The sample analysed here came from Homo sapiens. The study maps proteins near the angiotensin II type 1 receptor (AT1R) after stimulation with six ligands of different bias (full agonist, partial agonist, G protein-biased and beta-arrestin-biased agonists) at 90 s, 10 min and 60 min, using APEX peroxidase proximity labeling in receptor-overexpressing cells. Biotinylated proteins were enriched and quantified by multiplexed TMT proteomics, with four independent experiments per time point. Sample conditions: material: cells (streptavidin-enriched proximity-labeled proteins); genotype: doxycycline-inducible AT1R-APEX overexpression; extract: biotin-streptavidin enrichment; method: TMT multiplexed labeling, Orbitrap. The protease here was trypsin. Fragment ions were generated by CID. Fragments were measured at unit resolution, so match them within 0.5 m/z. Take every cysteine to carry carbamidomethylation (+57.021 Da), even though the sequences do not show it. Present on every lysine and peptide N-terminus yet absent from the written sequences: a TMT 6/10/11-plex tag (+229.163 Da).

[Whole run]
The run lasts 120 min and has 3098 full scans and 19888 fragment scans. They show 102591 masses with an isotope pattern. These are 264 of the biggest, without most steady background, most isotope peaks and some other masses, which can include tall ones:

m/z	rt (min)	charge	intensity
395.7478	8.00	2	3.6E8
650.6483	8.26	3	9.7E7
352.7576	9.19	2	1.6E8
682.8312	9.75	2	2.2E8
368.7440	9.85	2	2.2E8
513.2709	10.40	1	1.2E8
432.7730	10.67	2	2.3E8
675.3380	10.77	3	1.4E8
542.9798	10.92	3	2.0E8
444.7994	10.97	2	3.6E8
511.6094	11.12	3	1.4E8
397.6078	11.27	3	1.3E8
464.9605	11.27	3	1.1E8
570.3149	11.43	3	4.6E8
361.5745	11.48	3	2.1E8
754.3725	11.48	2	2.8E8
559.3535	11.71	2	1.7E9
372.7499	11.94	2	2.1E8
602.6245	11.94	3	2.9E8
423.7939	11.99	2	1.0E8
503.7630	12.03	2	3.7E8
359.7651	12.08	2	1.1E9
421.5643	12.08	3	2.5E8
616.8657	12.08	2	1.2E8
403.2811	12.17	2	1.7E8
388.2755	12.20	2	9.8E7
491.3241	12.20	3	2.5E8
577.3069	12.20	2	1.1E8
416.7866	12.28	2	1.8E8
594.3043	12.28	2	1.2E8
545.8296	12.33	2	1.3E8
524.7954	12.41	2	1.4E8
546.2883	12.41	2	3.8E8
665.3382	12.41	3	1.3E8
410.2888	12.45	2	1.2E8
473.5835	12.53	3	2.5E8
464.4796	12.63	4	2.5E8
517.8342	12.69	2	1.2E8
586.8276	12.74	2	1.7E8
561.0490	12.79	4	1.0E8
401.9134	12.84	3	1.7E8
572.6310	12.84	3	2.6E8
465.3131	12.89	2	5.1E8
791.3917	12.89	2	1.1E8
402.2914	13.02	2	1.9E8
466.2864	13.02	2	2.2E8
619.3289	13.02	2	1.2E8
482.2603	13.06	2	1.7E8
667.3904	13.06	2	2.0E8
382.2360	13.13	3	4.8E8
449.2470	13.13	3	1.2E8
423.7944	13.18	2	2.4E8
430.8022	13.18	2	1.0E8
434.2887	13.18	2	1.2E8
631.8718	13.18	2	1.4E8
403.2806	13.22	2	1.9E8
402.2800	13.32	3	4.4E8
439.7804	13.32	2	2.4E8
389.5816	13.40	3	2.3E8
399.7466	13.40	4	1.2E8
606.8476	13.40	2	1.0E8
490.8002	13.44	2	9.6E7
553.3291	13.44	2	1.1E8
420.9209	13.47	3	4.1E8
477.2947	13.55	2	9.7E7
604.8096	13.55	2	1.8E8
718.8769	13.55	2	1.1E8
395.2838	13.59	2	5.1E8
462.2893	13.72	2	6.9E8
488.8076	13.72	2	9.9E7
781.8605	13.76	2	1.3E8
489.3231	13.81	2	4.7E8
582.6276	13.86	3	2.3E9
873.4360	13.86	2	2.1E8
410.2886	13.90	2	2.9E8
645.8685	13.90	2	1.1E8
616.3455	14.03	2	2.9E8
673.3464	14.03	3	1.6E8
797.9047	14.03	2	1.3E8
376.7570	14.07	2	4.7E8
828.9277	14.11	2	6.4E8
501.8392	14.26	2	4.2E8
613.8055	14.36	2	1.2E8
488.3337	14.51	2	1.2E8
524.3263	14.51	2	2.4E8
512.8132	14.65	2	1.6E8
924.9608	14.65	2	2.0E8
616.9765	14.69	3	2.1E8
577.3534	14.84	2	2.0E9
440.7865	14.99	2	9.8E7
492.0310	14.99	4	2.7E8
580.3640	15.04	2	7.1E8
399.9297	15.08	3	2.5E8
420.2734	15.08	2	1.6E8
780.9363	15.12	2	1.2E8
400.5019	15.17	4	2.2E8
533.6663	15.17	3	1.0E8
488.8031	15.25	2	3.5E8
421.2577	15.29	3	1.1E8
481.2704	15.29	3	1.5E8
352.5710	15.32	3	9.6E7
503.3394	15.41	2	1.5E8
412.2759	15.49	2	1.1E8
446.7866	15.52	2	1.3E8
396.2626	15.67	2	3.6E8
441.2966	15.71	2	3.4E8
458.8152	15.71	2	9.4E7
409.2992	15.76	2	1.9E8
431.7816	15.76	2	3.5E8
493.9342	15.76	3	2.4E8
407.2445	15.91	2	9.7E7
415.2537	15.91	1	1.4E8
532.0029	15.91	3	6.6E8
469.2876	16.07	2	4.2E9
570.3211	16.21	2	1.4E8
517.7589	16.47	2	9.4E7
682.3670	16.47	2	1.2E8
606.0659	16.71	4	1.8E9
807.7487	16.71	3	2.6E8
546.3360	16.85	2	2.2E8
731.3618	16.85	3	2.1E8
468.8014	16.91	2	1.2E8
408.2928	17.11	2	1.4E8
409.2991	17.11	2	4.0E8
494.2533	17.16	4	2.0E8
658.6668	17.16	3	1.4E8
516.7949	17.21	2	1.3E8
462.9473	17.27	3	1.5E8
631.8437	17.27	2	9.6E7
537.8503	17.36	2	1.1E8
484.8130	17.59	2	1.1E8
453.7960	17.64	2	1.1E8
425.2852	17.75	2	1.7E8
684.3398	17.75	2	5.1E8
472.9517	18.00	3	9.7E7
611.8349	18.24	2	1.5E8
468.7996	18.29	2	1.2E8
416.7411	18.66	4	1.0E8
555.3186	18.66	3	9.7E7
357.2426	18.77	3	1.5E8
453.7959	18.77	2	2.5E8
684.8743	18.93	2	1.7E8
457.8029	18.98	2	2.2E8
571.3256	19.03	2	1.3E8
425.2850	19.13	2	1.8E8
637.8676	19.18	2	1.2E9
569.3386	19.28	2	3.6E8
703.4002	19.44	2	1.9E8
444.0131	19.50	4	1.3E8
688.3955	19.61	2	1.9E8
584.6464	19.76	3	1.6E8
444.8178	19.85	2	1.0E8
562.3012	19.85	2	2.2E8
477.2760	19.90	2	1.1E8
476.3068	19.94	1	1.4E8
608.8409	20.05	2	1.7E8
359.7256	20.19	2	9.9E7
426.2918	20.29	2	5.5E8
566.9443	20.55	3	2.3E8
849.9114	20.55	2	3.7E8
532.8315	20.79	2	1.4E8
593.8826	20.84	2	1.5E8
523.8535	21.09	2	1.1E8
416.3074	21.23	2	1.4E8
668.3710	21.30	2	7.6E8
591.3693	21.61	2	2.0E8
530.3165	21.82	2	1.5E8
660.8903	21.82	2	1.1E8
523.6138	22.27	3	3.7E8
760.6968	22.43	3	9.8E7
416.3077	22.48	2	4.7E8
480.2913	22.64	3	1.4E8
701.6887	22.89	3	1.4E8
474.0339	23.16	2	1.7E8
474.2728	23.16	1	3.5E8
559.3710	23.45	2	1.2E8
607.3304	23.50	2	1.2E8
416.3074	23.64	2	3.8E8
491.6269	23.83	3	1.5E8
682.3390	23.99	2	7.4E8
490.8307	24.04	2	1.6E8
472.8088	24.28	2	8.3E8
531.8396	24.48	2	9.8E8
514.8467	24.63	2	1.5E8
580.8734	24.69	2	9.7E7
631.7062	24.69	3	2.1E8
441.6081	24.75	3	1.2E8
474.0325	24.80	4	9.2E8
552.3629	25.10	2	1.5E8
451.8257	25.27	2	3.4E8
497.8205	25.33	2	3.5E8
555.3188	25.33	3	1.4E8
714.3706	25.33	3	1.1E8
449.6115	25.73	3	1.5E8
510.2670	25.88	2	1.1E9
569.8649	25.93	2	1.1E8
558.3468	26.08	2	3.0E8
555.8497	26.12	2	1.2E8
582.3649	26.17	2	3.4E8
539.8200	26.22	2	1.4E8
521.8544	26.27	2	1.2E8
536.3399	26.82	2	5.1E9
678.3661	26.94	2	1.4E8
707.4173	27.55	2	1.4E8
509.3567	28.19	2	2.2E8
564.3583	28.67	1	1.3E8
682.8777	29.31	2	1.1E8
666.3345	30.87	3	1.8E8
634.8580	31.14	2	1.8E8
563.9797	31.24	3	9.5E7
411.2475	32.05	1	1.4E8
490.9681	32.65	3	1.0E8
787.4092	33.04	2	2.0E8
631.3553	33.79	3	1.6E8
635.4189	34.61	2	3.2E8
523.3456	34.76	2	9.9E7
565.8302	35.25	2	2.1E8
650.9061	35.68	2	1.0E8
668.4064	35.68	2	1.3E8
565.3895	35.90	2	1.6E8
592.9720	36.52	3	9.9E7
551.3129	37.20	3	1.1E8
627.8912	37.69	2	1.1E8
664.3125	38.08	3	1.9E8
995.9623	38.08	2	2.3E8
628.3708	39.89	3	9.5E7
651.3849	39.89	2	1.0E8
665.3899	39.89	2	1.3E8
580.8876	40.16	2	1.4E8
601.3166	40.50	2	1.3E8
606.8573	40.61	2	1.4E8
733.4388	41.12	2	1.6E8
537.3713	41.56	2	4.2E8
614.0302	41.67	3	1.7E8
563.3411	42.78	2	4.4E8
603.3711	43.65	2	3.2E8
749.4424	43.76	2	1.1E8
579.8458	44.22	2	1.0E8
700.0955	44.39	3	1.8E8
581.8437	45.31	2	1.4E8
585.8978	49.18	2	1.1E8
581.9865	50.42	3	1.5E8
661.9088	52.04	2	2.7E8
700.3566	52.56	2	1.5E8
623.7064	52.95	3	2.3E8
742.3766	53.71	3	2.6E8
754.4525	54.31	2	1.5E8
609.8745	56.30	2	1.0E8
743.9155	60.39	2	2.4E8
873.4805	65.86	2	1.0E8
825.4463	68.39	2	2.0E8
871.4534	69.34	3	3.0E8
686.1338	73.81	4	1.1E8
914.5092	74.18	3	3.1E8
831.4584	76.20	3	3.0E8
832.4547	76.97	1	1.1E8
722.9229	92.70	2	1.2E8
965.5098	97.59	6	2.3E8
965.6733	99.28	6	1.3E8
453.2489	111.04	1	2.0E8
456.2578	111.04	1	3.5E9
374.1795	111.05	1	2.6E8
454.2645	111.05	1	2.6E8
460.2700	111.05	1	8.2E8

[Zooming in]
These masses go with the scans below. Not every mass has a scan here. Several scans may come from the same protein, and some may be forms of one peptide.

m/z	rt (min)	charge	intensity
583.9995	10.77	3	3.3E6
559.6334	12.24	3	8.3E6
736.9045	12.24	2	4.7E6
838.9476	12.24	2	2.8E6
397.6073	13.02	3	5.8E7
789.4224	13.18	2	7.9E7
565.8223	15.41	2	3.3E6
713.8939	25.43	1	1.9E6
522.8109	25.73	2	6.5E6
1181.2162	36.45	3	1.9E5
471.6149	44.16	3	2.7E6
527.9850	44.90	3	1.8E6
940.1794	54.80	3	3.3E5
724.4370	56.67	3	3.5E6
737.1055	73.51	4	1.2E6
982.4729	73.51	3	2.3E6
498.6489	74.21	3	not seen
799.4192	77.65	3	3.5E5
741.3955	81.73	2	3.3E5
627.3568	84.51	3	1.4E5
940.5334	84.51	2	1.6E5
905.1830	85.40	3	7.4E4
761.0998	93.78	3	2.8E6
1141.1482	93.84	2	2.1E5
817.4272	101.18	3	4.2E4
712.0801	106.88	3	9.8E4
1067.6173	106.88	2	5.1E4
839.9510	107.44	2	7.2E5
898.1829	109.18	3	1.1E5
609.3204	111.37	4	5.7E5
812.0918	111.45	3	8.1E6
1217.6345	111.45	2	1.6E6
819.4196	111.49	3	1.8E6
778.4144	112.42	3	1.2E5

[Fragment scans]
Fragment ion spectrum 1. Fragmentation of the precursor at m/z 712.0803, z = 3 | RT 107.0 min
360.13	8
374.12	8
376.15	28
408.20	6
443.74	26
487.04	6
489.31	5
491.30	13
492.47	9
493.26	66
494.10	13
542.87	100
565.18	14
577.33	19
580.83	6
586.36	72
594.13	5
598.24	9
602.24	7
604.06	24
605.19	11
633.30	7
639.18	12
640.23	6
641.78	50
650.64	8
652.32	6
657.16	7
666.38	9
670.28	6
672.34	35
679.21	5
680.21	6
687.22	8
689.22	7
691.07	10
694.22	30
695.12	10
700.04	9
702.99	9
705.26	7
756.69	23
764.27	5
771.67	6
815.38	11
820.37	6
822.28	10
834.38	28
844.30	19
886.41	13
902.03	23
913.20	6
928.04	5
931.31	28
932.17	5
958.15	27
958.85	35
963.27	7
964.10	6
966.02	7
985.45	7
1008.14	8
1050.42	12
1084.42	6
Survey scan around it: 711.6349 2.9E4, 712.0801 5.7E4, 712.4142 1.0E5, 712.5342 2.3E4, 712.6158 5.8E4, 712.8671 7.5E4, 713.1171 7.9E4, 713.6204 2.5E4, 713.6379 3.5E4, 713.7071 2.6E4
Annotated peaks: 705.26 y6+ | 834.38 y7+ | 963.27 y8+ | 1050.42 y9+ | 652.32 b4+ | 815.38 b5+ | 886.41 b6+ | 985.45 b7+ | 493.26 b7++ | 542.87 b8++ | 586.36 b9++ | 650.64 b10++ | 820.37 b13++ | 902.03 b14++ | 958.85 b15++ | 1008.14 b16++ | 687.22 y6-H2O+ | 577.33 b9-H2O++ | 641.78 b10-H2O++
Best match: LVPLYAVVSEEPIYIVT
Estimated probability: 0.90
Alternative assignments: nothing close
Source protein: Tyrosine-protein kinase Yes (YES1, P07947)

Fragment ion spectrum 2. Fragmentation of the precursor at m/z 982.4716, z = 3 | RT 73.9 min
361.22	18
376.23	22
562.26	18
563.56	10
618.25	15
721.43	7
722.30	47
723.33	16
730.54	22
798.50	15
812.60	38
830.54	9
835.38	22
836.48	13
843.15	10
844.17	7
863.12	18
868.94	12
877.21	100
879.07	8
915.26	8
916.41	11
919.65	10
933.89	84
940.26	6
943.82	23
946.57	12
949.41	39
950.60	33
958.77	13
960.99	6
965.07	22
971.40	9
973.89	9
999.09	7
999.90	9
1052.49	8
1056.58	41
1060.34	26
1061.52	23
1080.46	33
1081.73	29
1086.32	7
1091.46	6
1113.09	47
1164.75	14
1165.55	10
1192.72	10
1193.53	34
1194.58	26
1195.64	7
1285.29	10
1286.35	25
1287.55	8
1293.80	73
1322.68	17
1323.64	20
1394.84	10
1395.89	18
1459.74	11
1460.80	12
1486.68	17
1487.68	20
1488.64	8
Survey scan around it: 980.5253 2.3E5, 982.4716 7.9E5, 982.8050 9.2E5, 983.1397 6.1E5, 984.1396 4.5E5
Annotated peaks: 376.23 y1+ | 562.26 y2+ | 722.30 y3+ | 835.38 y4+ | 949.41 y5+ | 1080.46 y6+ | 1193.53 y7+ | 1322.68 y8+ | 1459.74 y9+ | 730.54 y9++ | 830.54 y11++ | 943.82 y13++ | 1052.49 y15++ | 1164.75 y17++ | 361.22 b1+ | 618.25 b3+ | 1060.34 b7+ | 1286.35 b9+ | 1486.68 b11+ | 812.60 b12++ | 877.21 b13++ | 933.89 b14++ | 999.09 b15++ | 1192.72 b18++ | 721.43 y9-H2O++ | 723.33 y3+ iso1 | 836.48 y4+ iso1 | 1194.58 y7+ iso1 | 1460.80 y9+ iso1
Best match: MPCPQGCPESLHELMNLCWK
Estimated probability: 0.99
Alternative assignments: nothing close
Source protein: Tyrosine-protein kinase Yes (YES1, P07947)

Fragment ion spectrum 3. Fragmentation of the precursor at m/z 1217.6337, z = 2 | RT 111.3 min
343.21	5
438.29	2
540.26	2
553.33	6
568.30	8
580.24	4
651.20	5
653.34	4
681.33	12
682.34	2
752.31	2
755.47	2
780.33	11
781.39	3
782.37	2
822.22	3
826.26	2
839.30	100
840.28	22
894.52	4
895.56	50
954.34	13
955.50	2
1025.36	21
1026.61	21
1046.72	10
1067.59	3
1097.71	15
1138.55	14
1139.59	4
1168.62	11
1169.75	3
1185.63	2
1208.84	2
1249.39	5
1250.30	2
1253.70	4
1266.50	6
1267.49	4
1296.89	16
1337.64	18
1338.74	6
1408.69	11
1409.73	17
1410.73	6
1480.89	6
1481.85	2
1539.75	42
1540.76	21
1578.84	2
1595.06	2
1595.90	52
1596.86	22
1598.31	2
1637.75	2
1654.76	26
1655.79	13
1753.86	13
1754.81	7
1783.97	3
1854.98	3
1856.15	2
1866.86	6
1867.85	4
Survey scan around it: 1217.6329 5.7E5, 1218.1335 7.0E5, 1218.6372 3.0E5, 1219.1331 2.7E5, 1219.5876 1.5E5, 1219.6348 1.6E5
Annotated peaks: 580.24 y4+ | 651.20 y5+ | 782.37 y6+ | 839.30 y7+ | 954.34 y8+ | 1025.36 y9+ | 1138.55 y10+ | 1266.50 y11+ | 1337.64 y12+ | 1408.69 y13+ | 1539.75 y14+ | 1654.76 y15+ | 1753.86 y16+ | 1866.86 y17+ | 1046.72 y19++ | 343.21 b1+ | 568.30 b3+ | 681.33 b4+ | 780.33 b5+ | 895.56 b6+ | 1026.61 b7+ | 1097.71 b8+ | 1168.62 b9+ | 1296.89 b10+ | 1409.73 b11+ | 1480.89 b12+ | 1595.90 b13+ | 1783.97 b15+ | 1854.98 b16+ | 1637.75 y15-NH3+ | 1578.84 b13-NH3+ | 653.34 a4+ | 682.34 b4+ iso1 | 781.39 b5+ iso1 | 840.28 y7+ iso1 | 955.50 y8+ iso1 | 1139.59 y10+ iso1 | 1169.75 b9+ iso1 | 1267.49 y11+ iso1 | 1338.74 y12+ iso1 | 1410.73 b11+ iso1 | 1481.85 b12+ iso1 | 1540.76 y14+ iso1 | 1596.86 b13+ iso1 | 1655.79 y15+ iso1 | 1754.81 y16+ iso1 | 1856.15 b16+ iso1 | 1867.85 y17+ iso1
Best match: LPQLVDMAAQIADGMAYIER
Estimated probability: 0.99
Alternative assignments: nothing close
Source protein: Tyrosine-protein kinase Yes (YES1, P07947)

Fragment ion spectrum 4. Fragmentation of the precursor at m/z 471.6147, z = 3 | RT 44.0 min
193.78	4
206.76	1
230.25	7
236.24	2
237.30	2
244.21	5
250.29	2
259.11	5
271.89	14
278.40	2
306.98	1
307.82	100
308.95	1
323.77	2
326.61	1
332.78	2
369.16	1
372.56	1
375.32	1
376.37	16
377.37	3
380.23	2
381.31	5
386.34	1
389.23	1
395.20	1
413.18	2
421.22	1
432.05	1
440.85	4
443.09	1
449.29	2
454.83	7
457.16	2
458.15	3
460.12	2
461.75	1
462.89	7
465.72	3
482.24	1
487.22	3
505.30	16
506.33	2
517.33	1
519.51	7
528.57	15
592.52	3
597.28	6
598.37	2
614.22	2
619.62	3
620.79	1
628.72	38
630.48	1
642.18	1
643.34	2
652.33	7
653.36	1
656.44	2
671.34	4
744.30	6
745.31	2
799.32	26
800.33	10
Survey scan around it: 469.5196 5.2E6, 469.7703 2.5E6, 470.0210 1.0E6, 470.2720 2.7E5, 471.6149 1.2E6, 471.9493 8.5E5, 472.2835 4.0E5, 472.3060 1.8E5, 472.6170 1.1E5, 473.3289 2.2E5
Annotated peaks: 376.37 y1+ | 505.30 y2+ | 652.33 y3+ | 799.32 y4+ | 193.78 b1++ | 307.82 b3++ | 381.31 b4++ | 454.83 b5++ | 519.51 b6++ | 487.22 y2-H2O+ | 597.28 b3-NH3+ | 377.37 y1+ iso1 | 506.33 y2+ iso1 | 598.37 b3-NH3+ iso1 | 653.36 y3+ iso1 | 800.33 y4+ iso1
Best match: RLDFFEK
Estimated probability: 0.99
Alternative assignments: nothing close
Source protein: Casein kinase I isoform gamma-3 (CSNK1G3, Q9Y6M4) (or a close relative)

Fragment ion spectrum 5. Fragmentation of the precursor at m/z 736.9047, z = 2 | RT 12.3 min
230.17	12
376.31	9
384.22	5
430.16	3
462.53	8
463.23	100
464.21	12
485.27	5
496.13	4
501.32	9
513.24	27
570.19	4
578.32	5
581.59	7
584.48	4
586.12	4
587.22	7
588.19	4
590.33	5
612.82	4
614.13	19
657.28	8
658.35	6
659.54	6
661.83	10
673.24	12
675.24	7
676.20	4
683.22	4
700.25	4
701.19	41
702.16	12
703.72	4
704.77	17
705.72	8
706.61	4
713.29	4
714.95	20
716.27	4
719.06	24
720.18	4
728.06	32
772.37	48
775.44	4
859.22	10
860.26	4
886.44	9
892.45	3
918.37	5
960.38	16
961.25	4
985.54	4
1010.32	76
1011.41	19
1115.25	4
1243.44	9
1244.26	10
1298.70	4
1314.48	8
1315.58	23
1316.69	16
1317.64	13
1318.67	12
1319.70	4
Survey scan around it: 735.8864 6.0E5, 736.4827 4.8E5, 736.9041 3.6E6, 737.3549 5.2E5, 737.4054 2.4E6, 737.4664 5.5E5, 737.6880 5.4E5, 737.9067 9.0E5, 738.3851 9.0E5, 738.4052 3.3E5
Annotated peaks: 376.31 y1+ | 463.23 y2+ | 578.32 y3+ | 675.24 y4+ | 772.37 y5+ | 859.22 y6+ | 430.16 y6++ | 960.38 y7+ | 384.22 b2+ | 513.24 b3+ | 614.13 b4+ | 701.19 b5+ | 1010.32 b8+ | 657.28 y4-H2O+ | 683.22 b5-H2O+ | 485.27 a3+ | 586.12 a4+ | 673.24 a5+ | 728.06 prec-H2O++ | 464.21 y2+ iso1 | 676.20 y4+ iso1 | 702.16 b5+ iso1 | 860.26 y6+ iso1 | 961.25 y7+ iso1 | 1011.41 b8+ iso1
Best match: PGETSPPDSK
Estimated probability: 0.99
Alternative assignments: nothing close
Source protein: Ankycorbin (RAI14, Q9P0K7)

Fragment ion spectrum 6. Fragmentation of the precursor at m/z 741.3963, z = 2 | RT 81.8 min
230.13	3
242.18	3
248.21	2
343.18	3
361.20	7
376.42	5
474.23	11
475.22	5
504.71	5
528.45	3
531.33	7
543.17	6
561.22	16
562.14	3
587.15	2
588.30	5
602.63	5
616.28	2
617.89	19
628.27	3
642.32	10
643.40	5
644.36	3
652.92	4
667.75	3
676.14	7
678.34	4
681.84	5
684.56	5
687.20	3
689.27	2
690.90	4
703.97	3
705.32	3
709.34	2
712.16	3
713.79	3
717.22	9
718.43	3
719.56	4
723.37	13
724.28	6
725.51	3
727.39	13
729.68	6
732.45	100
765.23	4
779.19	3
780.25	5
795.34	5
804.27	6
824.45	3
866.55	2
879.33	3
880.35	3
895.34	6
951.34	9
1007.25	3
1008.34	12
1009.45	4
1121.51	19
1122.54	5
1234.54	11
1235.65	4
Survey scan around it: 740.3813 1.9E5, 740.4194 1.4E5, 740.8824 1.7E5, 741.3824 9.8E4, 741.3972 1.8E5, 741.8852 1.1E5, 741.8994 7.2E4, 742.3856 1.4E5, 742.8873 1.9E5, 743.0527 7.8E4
Annotated peaks: 361.20 y3+ | 474.23 y4+ | 678.34 y6+ | 765.23 y7+ | 717.22 b4+ | 804.27 b5+ | 1008.34 b7+ | 1121.51 b8+ | 1234.54 b9+ | 343.18 y3-H2O+ | 689.27 a4+ | 951.34 y8+ or b6+ | 732.45 prec-H2O++ | 475.22 y4+ iso1 | 1009.45 b7+ iso1 | 1122.54 b8+ iso1 | 1235.65 b9+ iso1
Best match: SDVWSFGILQT
Estimated probability: 0.99
Alternative assignments: nothing close
Source protein: Tyrosine-protein kinase Yes (YES1, P07947)

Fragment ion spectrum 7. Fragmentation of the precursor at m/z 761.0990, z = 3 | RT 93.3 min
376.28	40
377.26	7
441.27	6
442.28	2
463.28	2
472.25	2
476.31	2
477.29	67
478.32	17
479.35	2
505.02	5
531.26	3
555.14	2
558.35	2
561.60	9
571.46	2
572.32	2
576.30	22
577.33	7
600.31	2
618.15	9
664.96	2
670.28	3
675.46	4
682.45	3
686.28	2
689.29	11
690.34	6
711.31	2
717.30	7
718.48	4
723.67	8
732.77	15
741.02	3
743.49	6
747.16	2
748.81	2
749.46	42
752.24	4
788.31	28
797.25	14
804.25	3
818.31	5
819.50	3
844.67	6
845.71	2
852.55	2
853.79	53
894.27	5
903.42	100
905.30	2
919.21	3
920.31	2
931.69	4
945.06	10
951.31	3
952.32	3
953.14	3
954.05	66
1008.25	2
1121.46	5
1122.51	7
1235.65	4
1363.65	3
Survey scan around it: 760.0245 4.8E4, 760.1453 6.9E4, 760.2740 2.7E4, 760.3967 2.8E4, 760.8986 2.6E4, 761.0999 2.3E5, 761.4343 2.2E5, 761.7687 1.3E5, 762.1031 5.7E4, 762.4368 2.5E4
Relative to scan 6, the neutral mass is about 799.50 Da heavier. Shared peaks include that scan's b4+, b5+ and b8+.
Annotated peaks: 376.28 y1+ | 477.29 y2+ | 576.30 y3+ | 531.26 b3+ | 717.30 b4+ | 804.25 b5+ | 951.31 b6+ | 1121.46 b8+ | 561.60 b8++ | 618.15 b9++ | 732.77 b11++ | 797.25 b12++ | 853.79 b13++ | 903.42 b14++ | 558.35 y3-H2O+ | 689.29 a4+ or y4+ | 788.31 b12-H2O++ or b12-NH3++ | 377.26 y1+ iso1 | 478.32 y2+ iso1 | 577.33 y3+ iso1 | 718.48 b4+ iso1
Best match: SDVWSFGILQTELVTK
Estimated probability: 0.99
Alternative assignments: nothing close
Source protein: Tyrosine-protein kinase Yes (YES1, P07947)

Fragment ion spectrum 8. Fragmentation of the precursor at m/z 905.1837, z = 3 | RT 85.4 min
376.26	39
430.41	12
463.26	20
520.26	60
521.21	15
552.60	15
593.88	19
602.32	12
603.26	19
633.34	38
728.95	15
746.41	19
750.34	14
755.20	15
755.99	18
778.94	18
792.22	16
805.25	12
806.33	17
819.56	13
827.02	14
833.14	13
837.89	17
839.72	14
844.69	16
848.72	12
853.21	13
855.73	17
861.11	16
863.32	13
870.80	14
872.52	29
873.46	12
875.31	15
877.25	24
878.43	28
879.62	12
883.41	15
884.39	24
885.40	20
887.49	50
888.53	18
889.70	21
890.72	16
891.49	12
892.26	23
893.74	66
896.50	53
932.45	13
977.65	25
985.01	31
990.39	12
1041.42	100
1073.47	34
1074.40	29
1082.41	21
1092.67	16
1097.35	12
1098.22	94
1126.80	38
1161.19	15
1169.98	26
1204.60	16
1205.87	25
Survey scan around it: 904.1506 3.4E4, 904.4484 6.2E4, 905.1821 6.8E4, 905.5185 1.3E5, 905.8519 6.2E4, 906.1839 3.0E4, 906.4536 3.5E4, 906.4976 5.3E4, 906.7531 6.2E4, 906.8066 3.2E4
Annotated peaks: 376.26 y1+ | 463.26 y2+ | 520.26 y3+ | 633.34 y4+ | 746.41 y5+ | 1204.60 b9+ | 837.89 b13++ | 985.01 b15++ | 1041.42 b16++ | 521.21 y3+ iso1
Best match: PHVQSVLLTPQDEFFILGSK
Estimated probability: 0.99
Alternative assignments: nothing close
Source protein: PH domain leucine-rich repeat-containing protein phosphatase 1 (PHLPP1, O60346)

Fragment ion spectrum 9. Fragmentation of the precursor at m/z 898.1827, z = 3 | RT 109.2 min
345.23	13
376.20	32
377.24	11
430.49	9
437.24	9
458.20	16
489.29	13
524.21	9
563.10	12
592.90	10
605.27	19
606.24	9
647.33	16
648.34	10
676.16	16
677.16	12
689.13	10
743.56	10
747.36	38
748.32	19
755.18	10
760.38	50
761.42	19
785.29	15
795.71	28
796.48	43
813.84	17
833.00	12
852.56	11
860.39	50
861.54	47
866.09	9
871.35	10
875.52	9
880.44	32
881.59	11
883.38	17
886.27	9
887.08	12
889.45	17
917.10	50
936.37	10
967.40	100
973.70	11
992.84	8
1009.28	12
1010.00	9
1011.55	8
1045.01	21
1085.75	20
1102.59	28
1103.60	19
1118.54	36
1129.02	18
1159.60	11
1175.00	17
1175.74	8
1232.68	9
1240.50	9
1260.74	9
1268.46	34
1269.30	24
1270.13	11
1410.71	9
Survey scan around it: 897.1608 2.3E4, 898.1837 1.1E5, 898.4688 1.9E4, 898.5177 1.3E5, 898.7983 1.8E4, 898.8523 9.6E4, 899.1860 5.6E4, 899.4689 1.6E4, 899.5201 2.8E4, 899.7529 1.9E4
Annotated peaks: 376.20 y1+ | 489.29 y2+ | 647.33 y4+ | 760.38 y5+ | 875.52 y6+ | 1102.59 y8+ | 755.18 y12++ | 917.10 y15++ | 973.70 y16++ | 1009.28 y17++ | 1045.01 y18++ | 1118.54 y19++ | 345.23 b1+ | 458.20 b2+ | 605.27 b3+ | 747.36 b5+ | 860.39 b6+ | 852.56 b14++ | 967.40 b16++ | 1159.60 b20++ | 377.24 y1+ iso1 | 606.24 b3+ iso1 | 748.32 b5+ iso1 | 761.42 y5+ iso1 | 1103.60 y8+ iso1
Best match: DLFAALPQVVAVDINDLGTIK with a sodium ion in place of a proton (+21.982 Da); the site is not settled
Estimated probability: 0.90
Alternative assignments: nothing close
Source protein: Rho family-interacting cell polarization regulator 1 (RIPOR1, Q6ZS17)

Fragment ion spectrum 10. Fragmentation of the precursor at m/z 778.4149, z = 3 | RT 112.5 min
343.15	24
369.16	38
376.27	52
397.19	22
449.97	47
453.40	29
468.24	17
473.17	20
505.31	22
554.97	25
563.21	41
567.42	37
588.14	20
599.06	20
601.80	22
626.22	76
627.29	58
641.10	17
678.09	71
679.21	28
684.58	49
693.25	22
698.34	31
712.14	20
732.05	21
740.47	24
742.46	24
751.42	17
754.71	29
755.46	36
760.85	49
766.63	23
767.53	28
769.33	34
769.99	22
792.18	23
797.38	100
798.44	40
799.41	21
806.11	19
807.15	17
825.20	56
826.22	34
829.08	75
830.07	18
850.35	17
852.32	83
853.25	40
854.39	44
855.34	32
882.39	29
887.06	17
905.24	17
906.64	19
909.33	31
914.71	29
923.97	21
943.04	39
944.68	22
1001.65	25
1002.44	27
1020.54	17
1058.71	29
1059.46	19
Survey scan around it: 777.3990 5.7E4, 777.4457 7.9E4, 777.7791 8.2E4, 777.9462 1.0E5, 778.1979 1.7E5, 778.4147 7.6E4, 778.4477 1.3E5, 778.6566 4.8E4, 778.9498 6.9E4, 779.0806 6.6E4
Annotated peaks: 449.97 y3+ | 563.21 y4+ | 678.09 y5+ | 825.20 y6+ | 740.47 y12++ | 797.38 b5+ | 854.39 b6+ | 641.10 b10++ | 698.34 b11++ | 1020.54 b8-H2O+ | 567.42 b9-H2O++ | 679.21 y5+ iso1 | 798.44 b5+ iso1 | 826.22 y6+ iso1
Best match: VLELLGPSLEDLFDLCDR
Estimated probability: 0.90
Alternative assignments: nothing close
Source protein: Casein kinase I isoform gamma-3 (CSNK1G3, Q9Y6M4) (or a close relative)

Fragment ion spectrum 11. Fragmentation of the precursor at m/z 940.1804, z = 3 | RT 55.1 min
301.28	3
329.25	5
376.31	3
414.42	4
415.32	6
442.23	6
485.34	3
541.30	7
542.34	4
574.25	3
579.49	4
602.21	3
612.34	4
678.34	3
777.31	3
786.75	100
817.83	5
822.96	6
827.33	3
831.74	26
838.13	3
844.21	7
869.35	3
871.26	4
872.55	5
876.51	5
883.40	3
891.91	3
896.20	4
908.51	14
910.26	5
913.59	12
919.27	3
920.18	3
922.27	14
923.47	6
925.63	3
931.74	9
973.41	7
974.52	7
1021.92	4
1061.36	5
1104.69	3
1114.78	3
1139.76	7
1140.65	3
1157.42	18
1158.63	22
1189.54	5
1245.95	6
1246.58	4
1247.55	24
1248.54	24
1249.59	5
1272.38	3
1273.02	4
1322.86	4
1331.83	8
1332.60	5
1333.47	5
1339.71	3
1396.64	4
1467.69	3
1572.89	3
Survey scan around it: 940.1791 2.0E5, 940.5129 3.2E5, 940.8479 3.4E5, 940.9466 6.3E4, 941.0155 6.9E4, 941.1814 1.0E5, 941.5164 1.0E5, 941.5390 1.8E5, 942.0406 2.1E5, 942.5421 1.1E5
Annotated peaks: 678.34 y5+ | 777.31 y6+ | 876.51 y7+ | 1157.42 y10+ | 786.75 y12++ | 973.41 y16++ | 329.25 b1+ | 442.23 b2+ | 541.30 b3+ | 612.34 b4+ | 974.52 b7+ | 1247.55 b10+ | 831.74 b12++ | 1322.86 b21++ | 574.25 y4-NH3+ | 1248.54 b10+ iso1
Best match: VLVATCTSAN(+0.98)GKPPSVVSWETR
Estimated probability: 0.95
Alternative assignments: nothing close
Source protein: Nectin-1 (NECTIN1, Q15223)

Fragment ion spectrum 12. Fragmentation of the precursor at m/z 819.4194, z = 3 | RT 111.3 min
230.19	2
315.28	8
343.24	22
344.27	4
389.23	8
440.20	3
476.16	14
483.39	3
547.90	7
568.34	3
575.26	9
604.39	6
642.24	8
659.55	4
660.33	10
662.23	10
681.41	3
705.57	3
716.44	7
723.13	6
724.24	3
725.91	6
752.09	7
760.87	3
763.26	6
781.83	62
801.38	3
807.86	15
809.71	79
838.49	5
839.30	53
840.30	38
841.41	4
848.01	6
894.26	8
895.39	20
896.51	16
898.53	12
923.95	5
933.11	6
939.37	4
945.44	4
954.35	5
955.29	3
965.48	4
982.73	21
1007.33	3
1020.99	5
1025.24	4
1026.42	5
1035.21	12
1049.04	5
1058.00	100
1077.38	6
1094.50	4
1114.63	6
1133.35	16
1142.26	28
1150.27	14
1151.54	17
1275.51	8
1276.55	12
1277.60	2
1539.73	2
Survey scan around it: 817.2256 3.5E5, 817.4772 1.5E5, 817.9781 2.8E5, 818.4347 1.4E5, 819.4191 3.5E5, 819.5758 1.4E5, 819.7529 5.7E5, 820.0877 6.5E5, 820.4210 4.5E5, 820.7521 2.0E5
Annotated peaks: no assignments
Best match: unassigned

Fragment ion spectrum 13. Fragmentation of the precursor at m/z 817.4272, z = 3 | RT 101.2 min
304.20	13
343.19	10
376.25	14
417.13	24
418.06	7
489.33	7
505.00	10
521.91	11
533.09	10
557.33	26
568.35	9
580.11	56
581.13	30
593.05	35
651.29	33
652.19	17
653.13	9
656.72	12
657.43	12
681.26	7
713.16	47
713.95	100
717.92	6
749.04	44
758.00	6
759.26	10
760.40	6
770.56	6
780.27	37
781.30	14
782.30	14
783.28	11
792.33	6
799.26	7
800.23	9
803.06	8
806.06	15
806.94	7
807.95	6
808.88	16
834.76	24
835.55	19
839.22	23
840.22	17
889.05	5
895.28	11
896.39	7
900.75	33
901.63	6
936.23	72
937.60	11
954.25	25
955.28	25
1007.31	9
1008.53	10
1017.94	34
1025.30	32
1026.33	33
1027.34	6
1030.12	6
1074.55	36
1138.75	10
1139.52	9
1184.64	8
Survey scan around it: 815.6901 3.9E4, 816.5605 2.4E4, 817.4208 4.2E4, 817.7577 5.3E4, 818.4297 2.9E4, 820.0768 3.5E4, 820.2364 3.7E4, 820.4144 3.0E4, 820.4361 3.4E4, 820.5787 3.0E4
Relative to scan 3, the neutral mass is about 16.01 Da heavier. Shared peaks include scan 3's b5+, b6+, y4+, y5+, y6+, y7+, y8+ and y9+.
Annotated peaks: 417.13 y3+ | 580.11 y4+ | 651.29 y5+ | 782.30 y6+ | 839.22 y7+ | 954.25 y8+ | 1025.30 y9+ | 343.19 b1+ | 681.26 b4+ | 780.27 b5+ | 895.28 b6+ | 557.33 b8++ | 656.72 b10++ | 713.16 b11++ | 749.04 b12++ | 834.76 b14++ | 900.75 b15++ | 1017.94 b17++ | 1074.55 b18++ | 1138.75 b19++ | 1007.31 y9-H2O+ | 1008.53 b17-H2O++ | 936.23 b16++ or y8-H2O+ | 418.06 y3+ iso1 | 652.19 y5+ iso1 | 781.30 b5+ iso1 | 896.39 b6+ iso1
Best match: LPQLVDM(+15.99)AAQIADGMAYIER
Estimated probability: 0.99
Alternative assignments: nothing close
Source protein: Tyrosine-protein kinase Yes (YES1, P07947)

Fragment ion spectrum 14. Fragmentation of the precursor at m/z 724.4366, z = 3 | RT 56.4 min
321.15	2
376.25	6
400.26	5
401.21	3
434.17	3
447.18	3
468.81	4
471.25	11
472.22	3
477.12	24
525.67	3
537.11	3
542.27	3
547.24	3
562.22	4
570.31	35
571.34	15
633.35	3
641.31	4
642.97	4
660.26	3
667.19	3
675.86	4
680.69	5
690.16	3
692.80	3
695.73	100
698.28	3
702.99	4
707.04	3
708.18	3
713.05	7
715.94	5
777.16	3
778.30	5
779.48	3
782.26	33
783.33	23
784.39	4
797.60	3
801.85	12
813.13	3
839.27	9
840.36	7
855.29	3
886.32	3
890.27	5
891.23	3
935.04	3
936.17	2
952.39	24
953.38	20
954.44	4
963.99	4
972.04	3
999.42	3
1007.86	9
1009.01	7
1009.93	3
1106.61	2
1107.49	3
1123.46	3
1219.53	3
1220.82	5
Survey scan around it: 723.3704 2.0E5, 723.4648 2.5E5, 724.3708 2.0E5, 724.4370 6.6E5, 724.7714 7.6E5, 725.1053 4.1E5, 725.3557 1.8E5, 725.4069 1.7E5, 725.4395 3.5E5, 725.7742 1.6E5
Annotated peaks: 855.29 y5+ | 952.39 y6+ | 477.12 y6++ | 695.73 y11++ | 801.85 y13++ | 400.26 b2+ | 471.25 b3+ | 570.31 b4+ | 782.26 b6+ | 839.27 b7+ | 1106.61 b10+ | 1219.53 b11+ | 472.22 b3+ iso1 | 571.34 b4+ iso1
Best match: GLAVPDGPLGLPPKPER
Estimated probability: 0.99
Alternative assignments: nothing close
Source protein: NHS-like protein 3 (NHSL3, Q9P206)

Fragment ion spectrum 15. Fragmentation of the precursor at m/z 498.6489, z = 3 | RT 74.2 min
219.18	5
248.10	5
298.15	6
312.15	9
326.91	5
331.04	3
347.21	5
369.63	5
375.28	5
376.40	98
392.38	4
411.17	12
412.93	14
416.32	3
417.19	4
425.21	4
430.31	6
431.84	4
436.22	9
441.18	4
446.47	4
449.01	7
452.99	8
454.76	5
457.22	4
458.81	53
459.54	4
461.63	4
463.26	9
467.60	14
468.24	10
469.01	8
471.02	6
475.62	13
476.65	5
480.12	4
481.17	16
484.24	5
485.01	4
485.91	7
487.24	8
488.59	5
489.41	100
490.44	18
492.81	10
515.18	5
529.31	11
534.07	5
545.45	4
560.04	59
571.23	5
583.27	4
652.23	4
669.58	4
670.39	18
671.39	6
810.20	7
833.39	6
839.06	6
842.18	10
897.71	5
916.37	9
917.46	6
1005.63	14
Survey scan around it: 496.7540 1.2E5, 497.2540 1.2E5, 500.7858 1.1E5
Annotated peaks: 376.40 y1+ | 489.41 y2+ | 412.93 y5++ | 670.39 b4+ | 833.39 b5+ | 467.60 b6++ | 1005.63 b7+ | 560.04 b8++ | 458.81 b6-H2O++ | 430.31 a2+ | 492.81 prec-H2O+++ | 490.44 y2+ iso1 | 671.39 b4+ iso1
Best match: LDLVYTALK
Estimated probability: 0.98
Alternative assignments: nothing close
Source protein: Rho family-interacting cell polarization regulator 1 (RIPOR1, Q6ZS17)

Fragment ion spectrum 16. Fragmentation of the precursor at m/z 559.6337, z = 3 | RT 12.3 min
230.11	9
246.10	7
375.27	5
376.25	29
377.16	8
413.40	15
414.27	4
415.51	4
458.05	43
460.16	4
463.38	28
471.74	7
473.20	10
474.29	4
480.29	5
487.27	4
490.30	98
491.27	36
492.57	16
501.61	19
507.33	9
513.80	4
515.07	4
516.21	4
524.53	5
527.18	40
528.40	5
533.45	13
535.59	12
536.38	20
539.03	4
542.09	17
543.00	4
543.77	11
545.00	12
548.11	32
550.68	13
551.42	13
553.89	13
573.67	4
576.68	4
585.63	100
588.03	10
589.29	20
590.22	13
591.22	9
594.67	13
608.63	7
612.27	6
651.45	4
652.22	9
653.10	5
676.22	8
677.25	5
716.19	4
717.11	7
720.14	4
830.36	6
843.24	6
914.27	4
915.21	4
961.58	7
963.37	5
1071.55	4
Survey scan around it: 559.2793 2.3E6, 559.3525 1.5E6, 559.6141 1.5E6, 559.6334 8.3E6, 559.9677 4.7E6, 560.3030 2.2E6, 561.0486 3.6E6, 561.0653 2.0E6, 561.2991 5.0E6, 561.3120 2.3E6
Annotated peaks: 376.25 y1+ | 490.30 y2+ | 589.29 y3+ | 460.16 b2+ | 588.03 b3+ | 843.24 b6+ | 914.27 b7+ | 458.05 b7++ | 501.61 b8++ | 545.00 b9++ | 594.67 b10++ | 651.45 b11++ | 473.20 y2-NH3+ | 413.40 b6-H2O++ | 585.63 b10-H2O++ | 553.89 prec-H2O+++ | 377.16 y1+ iso1 | 474.29 y2-NH3+ iso1 | 491.27 y2+ iso1
Best match: DDQPSAASSVNK
Estimated probability: 0.99
Alternative assignments: nothing close
Source protein: Rho family-interacting cell polarization regulator 1 (RIPOR1, Q6ZS17)

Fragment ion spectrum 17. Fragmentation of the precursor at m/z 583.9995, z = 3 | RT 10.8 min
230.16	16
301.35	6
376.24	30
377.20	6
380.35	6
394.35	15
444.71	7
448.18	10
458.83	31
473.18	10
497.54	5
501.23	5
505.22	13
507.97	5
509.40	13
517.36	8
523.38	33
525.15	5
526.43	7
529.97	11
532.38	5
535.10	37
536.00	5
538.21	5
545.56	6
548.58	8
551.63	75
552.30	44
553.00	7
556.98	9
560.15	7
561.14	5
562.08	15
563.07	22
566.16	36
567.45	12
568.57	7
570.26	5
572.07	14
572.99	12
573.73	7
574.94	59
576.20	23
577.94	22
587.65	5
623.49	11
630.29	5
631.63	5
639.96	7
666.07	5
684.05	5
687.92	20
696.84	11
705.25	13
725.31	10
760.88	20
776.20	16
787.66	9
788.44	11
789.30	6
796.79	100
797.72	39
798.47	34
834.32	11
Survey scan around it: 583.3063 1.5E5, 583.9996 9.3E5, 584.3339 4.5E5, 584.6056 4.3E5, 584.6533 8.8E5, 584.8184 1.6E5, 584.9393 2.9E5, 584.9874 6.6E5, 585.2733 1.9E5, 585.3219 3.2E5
Annotated peaks: 376.24 y1+ | 505.22 y2+ | 576.20 y3+ | 705.25 y4+ | 834.32 y5+ | 725.31 y8++ | 394.35 b3++ | 458.83 b4++ | 523.38 b5++ | 623.49 b7++ | 687.92 b8++ | 630.29 a2+ | 577.94 prec-H2O+++ | 377.20 y1+ iso1
Best match: AKEEEEAEK
Estimated probability: 0.99
Alternative assignments: nothing close
Source protein: Electroneutral sodium bicarbonate exchanger 1 (SLC4A8, Q2Y0W8)

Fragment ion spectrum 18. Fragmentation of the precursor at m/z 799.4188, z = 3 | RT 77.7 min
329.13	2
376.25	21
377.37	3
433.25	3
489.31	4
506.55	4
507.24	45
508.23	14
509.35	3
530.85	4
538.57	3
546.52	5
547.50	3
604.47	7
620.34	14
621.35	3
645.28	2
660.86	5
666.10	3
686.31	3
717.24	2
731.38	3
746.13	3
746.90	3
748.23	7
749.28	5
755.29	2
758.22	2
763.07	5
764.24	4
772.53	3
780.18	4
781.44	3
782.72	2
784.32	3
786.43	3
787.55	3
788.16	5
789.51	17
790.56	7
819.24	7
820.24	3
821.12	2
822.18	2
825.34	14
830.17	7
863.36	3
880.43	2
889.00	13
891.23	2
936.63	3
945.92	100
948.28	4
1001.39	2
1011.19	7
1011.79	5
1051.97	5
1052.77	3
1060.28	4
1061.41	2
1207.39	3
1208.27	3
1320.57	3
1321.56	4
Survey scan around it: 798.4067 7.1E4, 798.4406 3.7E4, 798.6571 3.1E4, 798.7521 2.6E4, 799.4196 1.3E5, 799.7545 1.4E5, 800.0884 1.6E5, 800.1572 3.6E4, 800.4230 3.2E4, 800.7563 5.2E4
Annotated peaks: 376.25 y1+ | 507.24 y2+ | 620.34 y3+ | 748.23 y4+ | 819.24 y5+ | 948.28 y6+ | 763.07 b5+ | 1060.28 b8+ | 1207.39 b9+ | 1320.57 b10+ | 789.51 b12++ | 825.34 b13++ | 889.00 b14++ | 945.92 b15++ | 377.37 y1+ iso1 | 508.23 y2+ iso1 | 621.35 y3+ iso1 | 820.24 y5+ iso1 | 1061.41 b8+ iso1 | 1208.27 b9+ iso1
Best match: PGTMM(+15.99)PEAFLQEAQIMK
Estimated probability: 0.65
Alternative assignments: PGTM(+15.99)MPEAFLQEAQIMK (prob. 0.35)
Source protein: Tyrosine-protein kinase Yes (YES1, P07947)

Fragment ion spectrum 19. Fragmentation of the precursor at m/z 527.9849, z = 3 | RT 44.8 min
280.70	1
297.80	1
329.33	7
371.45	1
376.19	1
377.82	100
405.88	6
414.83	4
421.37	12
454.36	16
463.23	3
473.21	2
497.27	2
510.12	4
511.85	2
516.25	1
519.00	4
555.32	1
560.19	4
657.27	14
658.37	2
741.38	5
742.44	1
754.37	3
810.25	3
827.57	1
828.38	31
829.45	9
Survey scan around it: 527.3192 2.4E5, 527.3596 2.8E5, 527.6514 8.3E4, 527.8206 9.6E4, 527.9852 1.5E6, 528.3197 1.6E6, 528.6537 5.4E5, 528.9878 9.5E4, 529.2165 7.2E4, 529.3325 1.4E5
Annotated peaks: 376.19 y1+ | 463.23 y2+ | 657.27 y4+ | 754.37 y5+ | 377.82 y5++ | 421.37 y6++ | 497.27 b3+ | 741.38 b5+ | 828.38 b6+ | 414.83 b6++ | 405.88 b6-H2O++ | 454.36 b7-H2O++ | 658.37 y4+ iso1 | 742.44 b5+ iso1 | 829.45 b6+ iso1
Best match: VPAPFSPPPSK
Estimated probability: 0.99
Alternative assignments: nothing close
Source protein: NHS-like protein 3 (NHSL3, Q9P206)

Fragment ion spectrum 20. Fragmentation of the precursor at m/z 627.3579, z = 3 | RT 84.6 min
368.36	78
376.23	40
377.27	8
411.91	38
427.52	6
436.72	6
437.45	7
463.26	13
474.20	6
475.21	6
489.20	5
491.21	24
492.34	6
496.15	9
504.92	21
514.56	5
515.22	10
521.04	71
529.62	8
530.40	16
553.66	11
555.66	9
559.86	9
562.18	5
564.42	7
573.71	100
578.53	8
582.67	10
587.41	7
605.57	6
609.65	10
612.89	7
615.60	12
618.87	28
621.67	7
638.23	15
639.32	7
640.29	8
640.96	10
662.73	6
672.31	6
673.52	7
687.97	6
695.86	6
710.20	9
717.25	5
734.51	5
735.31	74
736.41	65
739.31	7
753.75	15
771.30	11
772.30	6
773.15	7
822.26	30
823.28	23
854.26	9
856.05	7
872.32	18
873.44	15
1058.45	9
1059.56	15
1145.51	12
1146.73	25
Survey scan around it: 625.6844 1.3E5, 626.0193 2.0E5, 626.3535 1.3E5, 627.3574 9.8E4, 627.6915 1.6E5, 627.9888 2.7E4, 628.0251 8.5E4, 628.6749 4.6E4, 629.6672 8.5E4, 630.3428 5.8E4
Annotated peaks: 376.23 y1+ | 491.21 y2+ | 638.23 y3+ | 735.31 y4+ | 368.36 y4++ | 822.26 y5+ | 411.91 y5++ | 504.92 y6++ | 555.66 y7++ | 672.31 b4+ | 771.30 b5+ | 872.32 b6+ | 436.72 b6++ | 1058.45 b7+ | 529.62 b7++ | 1145.51 b8+ | 573.71 b8++ | 474.20 y2-NH3+ | 515.22 a3+ | 377.27 y1+ iso1 | 492.34 y2+ iso1 | 639.32 y3+ iso1 | 772.30 b5+ iso1
Best match: LSLEVTWSPFDK
Estimated probability: 0.99
Alternative assignments: nothing close
Source protein: Rho family-interacting cell polarization regulator 1 (RIPOR1, Q6ZS17)

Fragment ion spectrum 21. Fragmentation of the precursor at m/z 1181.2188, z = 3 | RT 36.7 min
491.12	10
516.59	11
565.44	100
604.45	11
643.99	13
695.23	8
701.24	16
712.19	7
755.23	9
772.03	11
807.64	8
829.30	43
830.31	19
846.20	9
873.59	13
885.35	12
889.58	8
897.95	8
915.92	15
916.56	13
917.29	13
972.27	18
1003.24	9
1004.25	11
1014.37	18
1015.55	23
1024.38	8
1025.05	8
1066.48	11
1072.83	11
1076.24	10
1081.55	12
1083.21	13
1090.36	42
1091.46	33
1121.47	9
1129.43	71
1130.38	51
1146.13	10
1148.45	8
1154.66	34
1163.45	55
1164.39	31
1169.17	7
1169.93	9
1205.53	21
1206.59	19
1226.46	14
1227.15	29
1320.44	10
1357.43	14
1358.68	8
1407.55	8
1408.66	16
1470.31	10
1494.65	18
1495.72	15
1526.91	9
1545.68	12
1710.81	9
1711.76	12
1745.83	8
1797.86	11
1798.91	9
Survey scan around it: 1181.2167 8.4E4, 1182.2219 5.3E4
Annotated peaks: 491.12 y5+ | 604.45 y6+ | 829.30 y8+ | 1003.24 y10+ | 1090.36 y11+ | 1205.53 y12+ | 1320.44 y13+ | 1407.55 y14+ | 1494.65 y15+ | 1710.81 y17+ | 885.35 b5+ | 1014.37 b6+ | 1129.43 b7+ | 565.44 b7++ | 1024.38 b16++ | 1169.17 b19++ | 1226.46 b20++ | 1357.43 b23++ | 755.23 b4-NH3+ | 1015.55 b16-H2O++ | 916.56 b14++ or y9+ | 830.31 y8+ iso1 | 1091.46 y11+ iso1 | 1130.38 b7+ iso1 | 1206.59 y12+ iso1 | 1495.72 y15+ iso1 | 1711.76 y17+ iso1
Best match: RQEELEN(+0.98)GTAWSLSSESSDDSSSPQLSGTAR
Estimated probability: 0.90
Alternative assignments: nothing close
Source protein: Rho family-interacting cell polarization regulator 1 (RIPOR1, Q6ZS17)

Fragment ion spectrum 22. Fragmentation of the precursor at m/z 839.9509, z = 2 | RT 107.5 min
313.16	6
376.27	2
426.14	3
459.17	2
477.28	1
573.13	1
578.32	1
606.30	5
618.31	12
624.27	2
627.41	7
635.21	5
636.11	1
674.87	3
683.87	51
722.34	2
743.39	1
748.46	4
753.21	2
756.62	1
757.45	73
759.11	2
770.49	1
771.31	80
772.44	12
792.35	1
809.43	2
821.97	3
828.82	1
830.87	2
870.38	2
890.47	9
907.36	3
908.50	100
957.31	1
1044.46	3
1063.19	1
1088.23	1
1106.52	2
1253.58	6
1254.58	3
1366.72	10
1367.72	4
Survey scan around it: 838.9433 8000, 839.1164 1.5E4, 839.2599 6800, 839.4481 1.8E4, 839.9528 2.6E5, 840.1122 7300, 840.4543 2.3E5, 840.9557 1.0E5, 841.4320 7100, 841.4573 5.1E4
Annotated peaks: 313.16 y2+ | 426.14 y3+ | 771.31 y6+ | 1044.46 y9+ | 635.21 b3+ | 722.34 b4+ | 809.43 b5+ | 908.50 b6+ | 1106.52 b8+ | 1253.58 b9+ | 1366.72 b10+ | 618.31 b3-NH3+ | 890.47 b6-H2O+ | 830.87 prec-H2O++ | 636.11 b3+ iso1 | 772.44 y6+ iso1 | 1254.58 b9+ iso1 | 1367.72 b10+ iso1
Best match: YEISSVPTFLFF
Estimated probability: 0.99
Alternative assignments: nothing close
Source protein: Glutaredoxin-3 (GLRX3, O76003)

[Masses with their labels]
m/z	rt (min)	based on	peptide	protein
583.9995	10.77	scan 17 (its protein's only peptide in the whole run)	AKEEEEAEK	SLC4A8 (rests on one peptide)
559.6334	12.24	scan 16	DDQPSAASSVNK	RIPOR1
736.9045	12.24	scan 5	PGETSPPDSK	RAI14
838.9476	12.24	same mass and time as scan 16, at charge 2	DDQPSAASSVNK	RIPOR1
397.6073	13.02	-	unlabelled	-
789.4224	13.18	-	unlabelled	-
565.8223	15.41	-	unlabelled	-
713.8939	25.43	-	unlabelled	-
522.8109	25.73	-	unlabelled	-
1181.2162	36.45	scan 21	RQEELEN(+0.98)GTAWSLSSESSDDSSSPQLSGTAR	RIPOR1
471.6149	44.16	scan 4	RLDFFEK	CSNK1G3 (or a close relative)
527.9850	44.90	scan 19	VPAPFSPPPSK	NHSL3
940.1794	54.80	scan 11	VLVATCTSAN(+0.98)GKPPSVVSWETR	NECTIN1
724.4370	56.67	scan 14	GLAVPDGPLGLPPKPER	NHSL3
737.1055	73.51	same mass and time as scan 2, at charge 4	MPCPQGCPESLHELMNLCWK	YES1
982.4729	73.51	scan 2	MPCPQGCPESLHELMNLCWK	YES1
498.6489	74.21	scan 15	LDLVYTALK	RIPOR1
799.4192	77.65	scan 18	PGTMM(+15.99)PEAFLQEAQIMK (site uncertain)	YES1
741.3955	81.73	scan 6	SDVWSFGILQT	YES1
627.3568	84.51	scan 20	LSLEVTWSPFDK	RIPOR1
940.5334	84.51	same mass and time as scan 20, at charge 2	LSLEVTWSPFDK	RIPOR1
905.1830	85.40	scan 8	PHVQSVLLTPQDEFFILGSK	PHLPP1
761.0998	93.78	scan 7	SDVWSFGILQTELVTK	YES1
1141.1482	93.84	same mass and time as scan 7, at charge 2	SDVWSFGILQTELVTK	YES1
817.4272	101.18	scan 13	LPQLVDM(+15.99)AAQIADGMAYIER	YES1
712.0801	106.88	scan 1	LVPLYAVVSEEPIYIVT	YES1
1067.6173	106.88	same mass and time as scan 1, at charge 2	LVPLYAVVSEEPIYIVT	YES1
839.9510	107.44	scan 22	YEISSVPTFLFF	GLRX3
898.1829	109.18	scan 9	DLFAALPQVVAVDINDLGTIK with a sodium ion in place of a proton (+21.982 Da) (unlocalised)	RIPOR1
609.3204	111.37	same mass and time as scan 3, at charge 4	LPQLVDMAAQIADGMAYIER	YES1
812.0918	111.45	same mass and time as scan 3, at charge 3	LPQLVDMAAQIADGMAYIER	YES1
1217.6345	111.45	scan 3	LPQLVDMAAQIADGMAYIER	YES1
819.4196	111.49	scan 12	unlabelled	-
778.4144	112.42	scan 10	VLELLGPSLEDLFDLCDR	CSNK1G3 (or a close relative)

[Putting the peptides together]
- Scans 1, 2, 3, 6, 7, 13 and 18: 6 peptides of Tyrosine-protein kinase Yes (YES1, P07947). These scans cover residues 309-325, 332-348, 370-389, 453-468 and 491-510 of its 543 residues.
- Scans 4 and 10: 2 peptides of Casein kinase I isoform gamma-3 (CSNK1G3, Q9Y6M4). These scans cover residues 115-132 and 292-298 of its 447 residues. Each could also come from a close relative.
- Scans 9, 15, 16, 20 and 21: 5 peptides of Rho family-interacting cell polarization regulator 1 (RIPOR1, Q6ZS17). These scans cover residues 78-86, 293-337 and 369-399 of its 1223 residues.
- Scans 14 and 19: 2 peptides of NHS-like protein 3 (NHSL3, Q9P206). These scans cover residues 452-468 and 607-617 of its 1035 residues.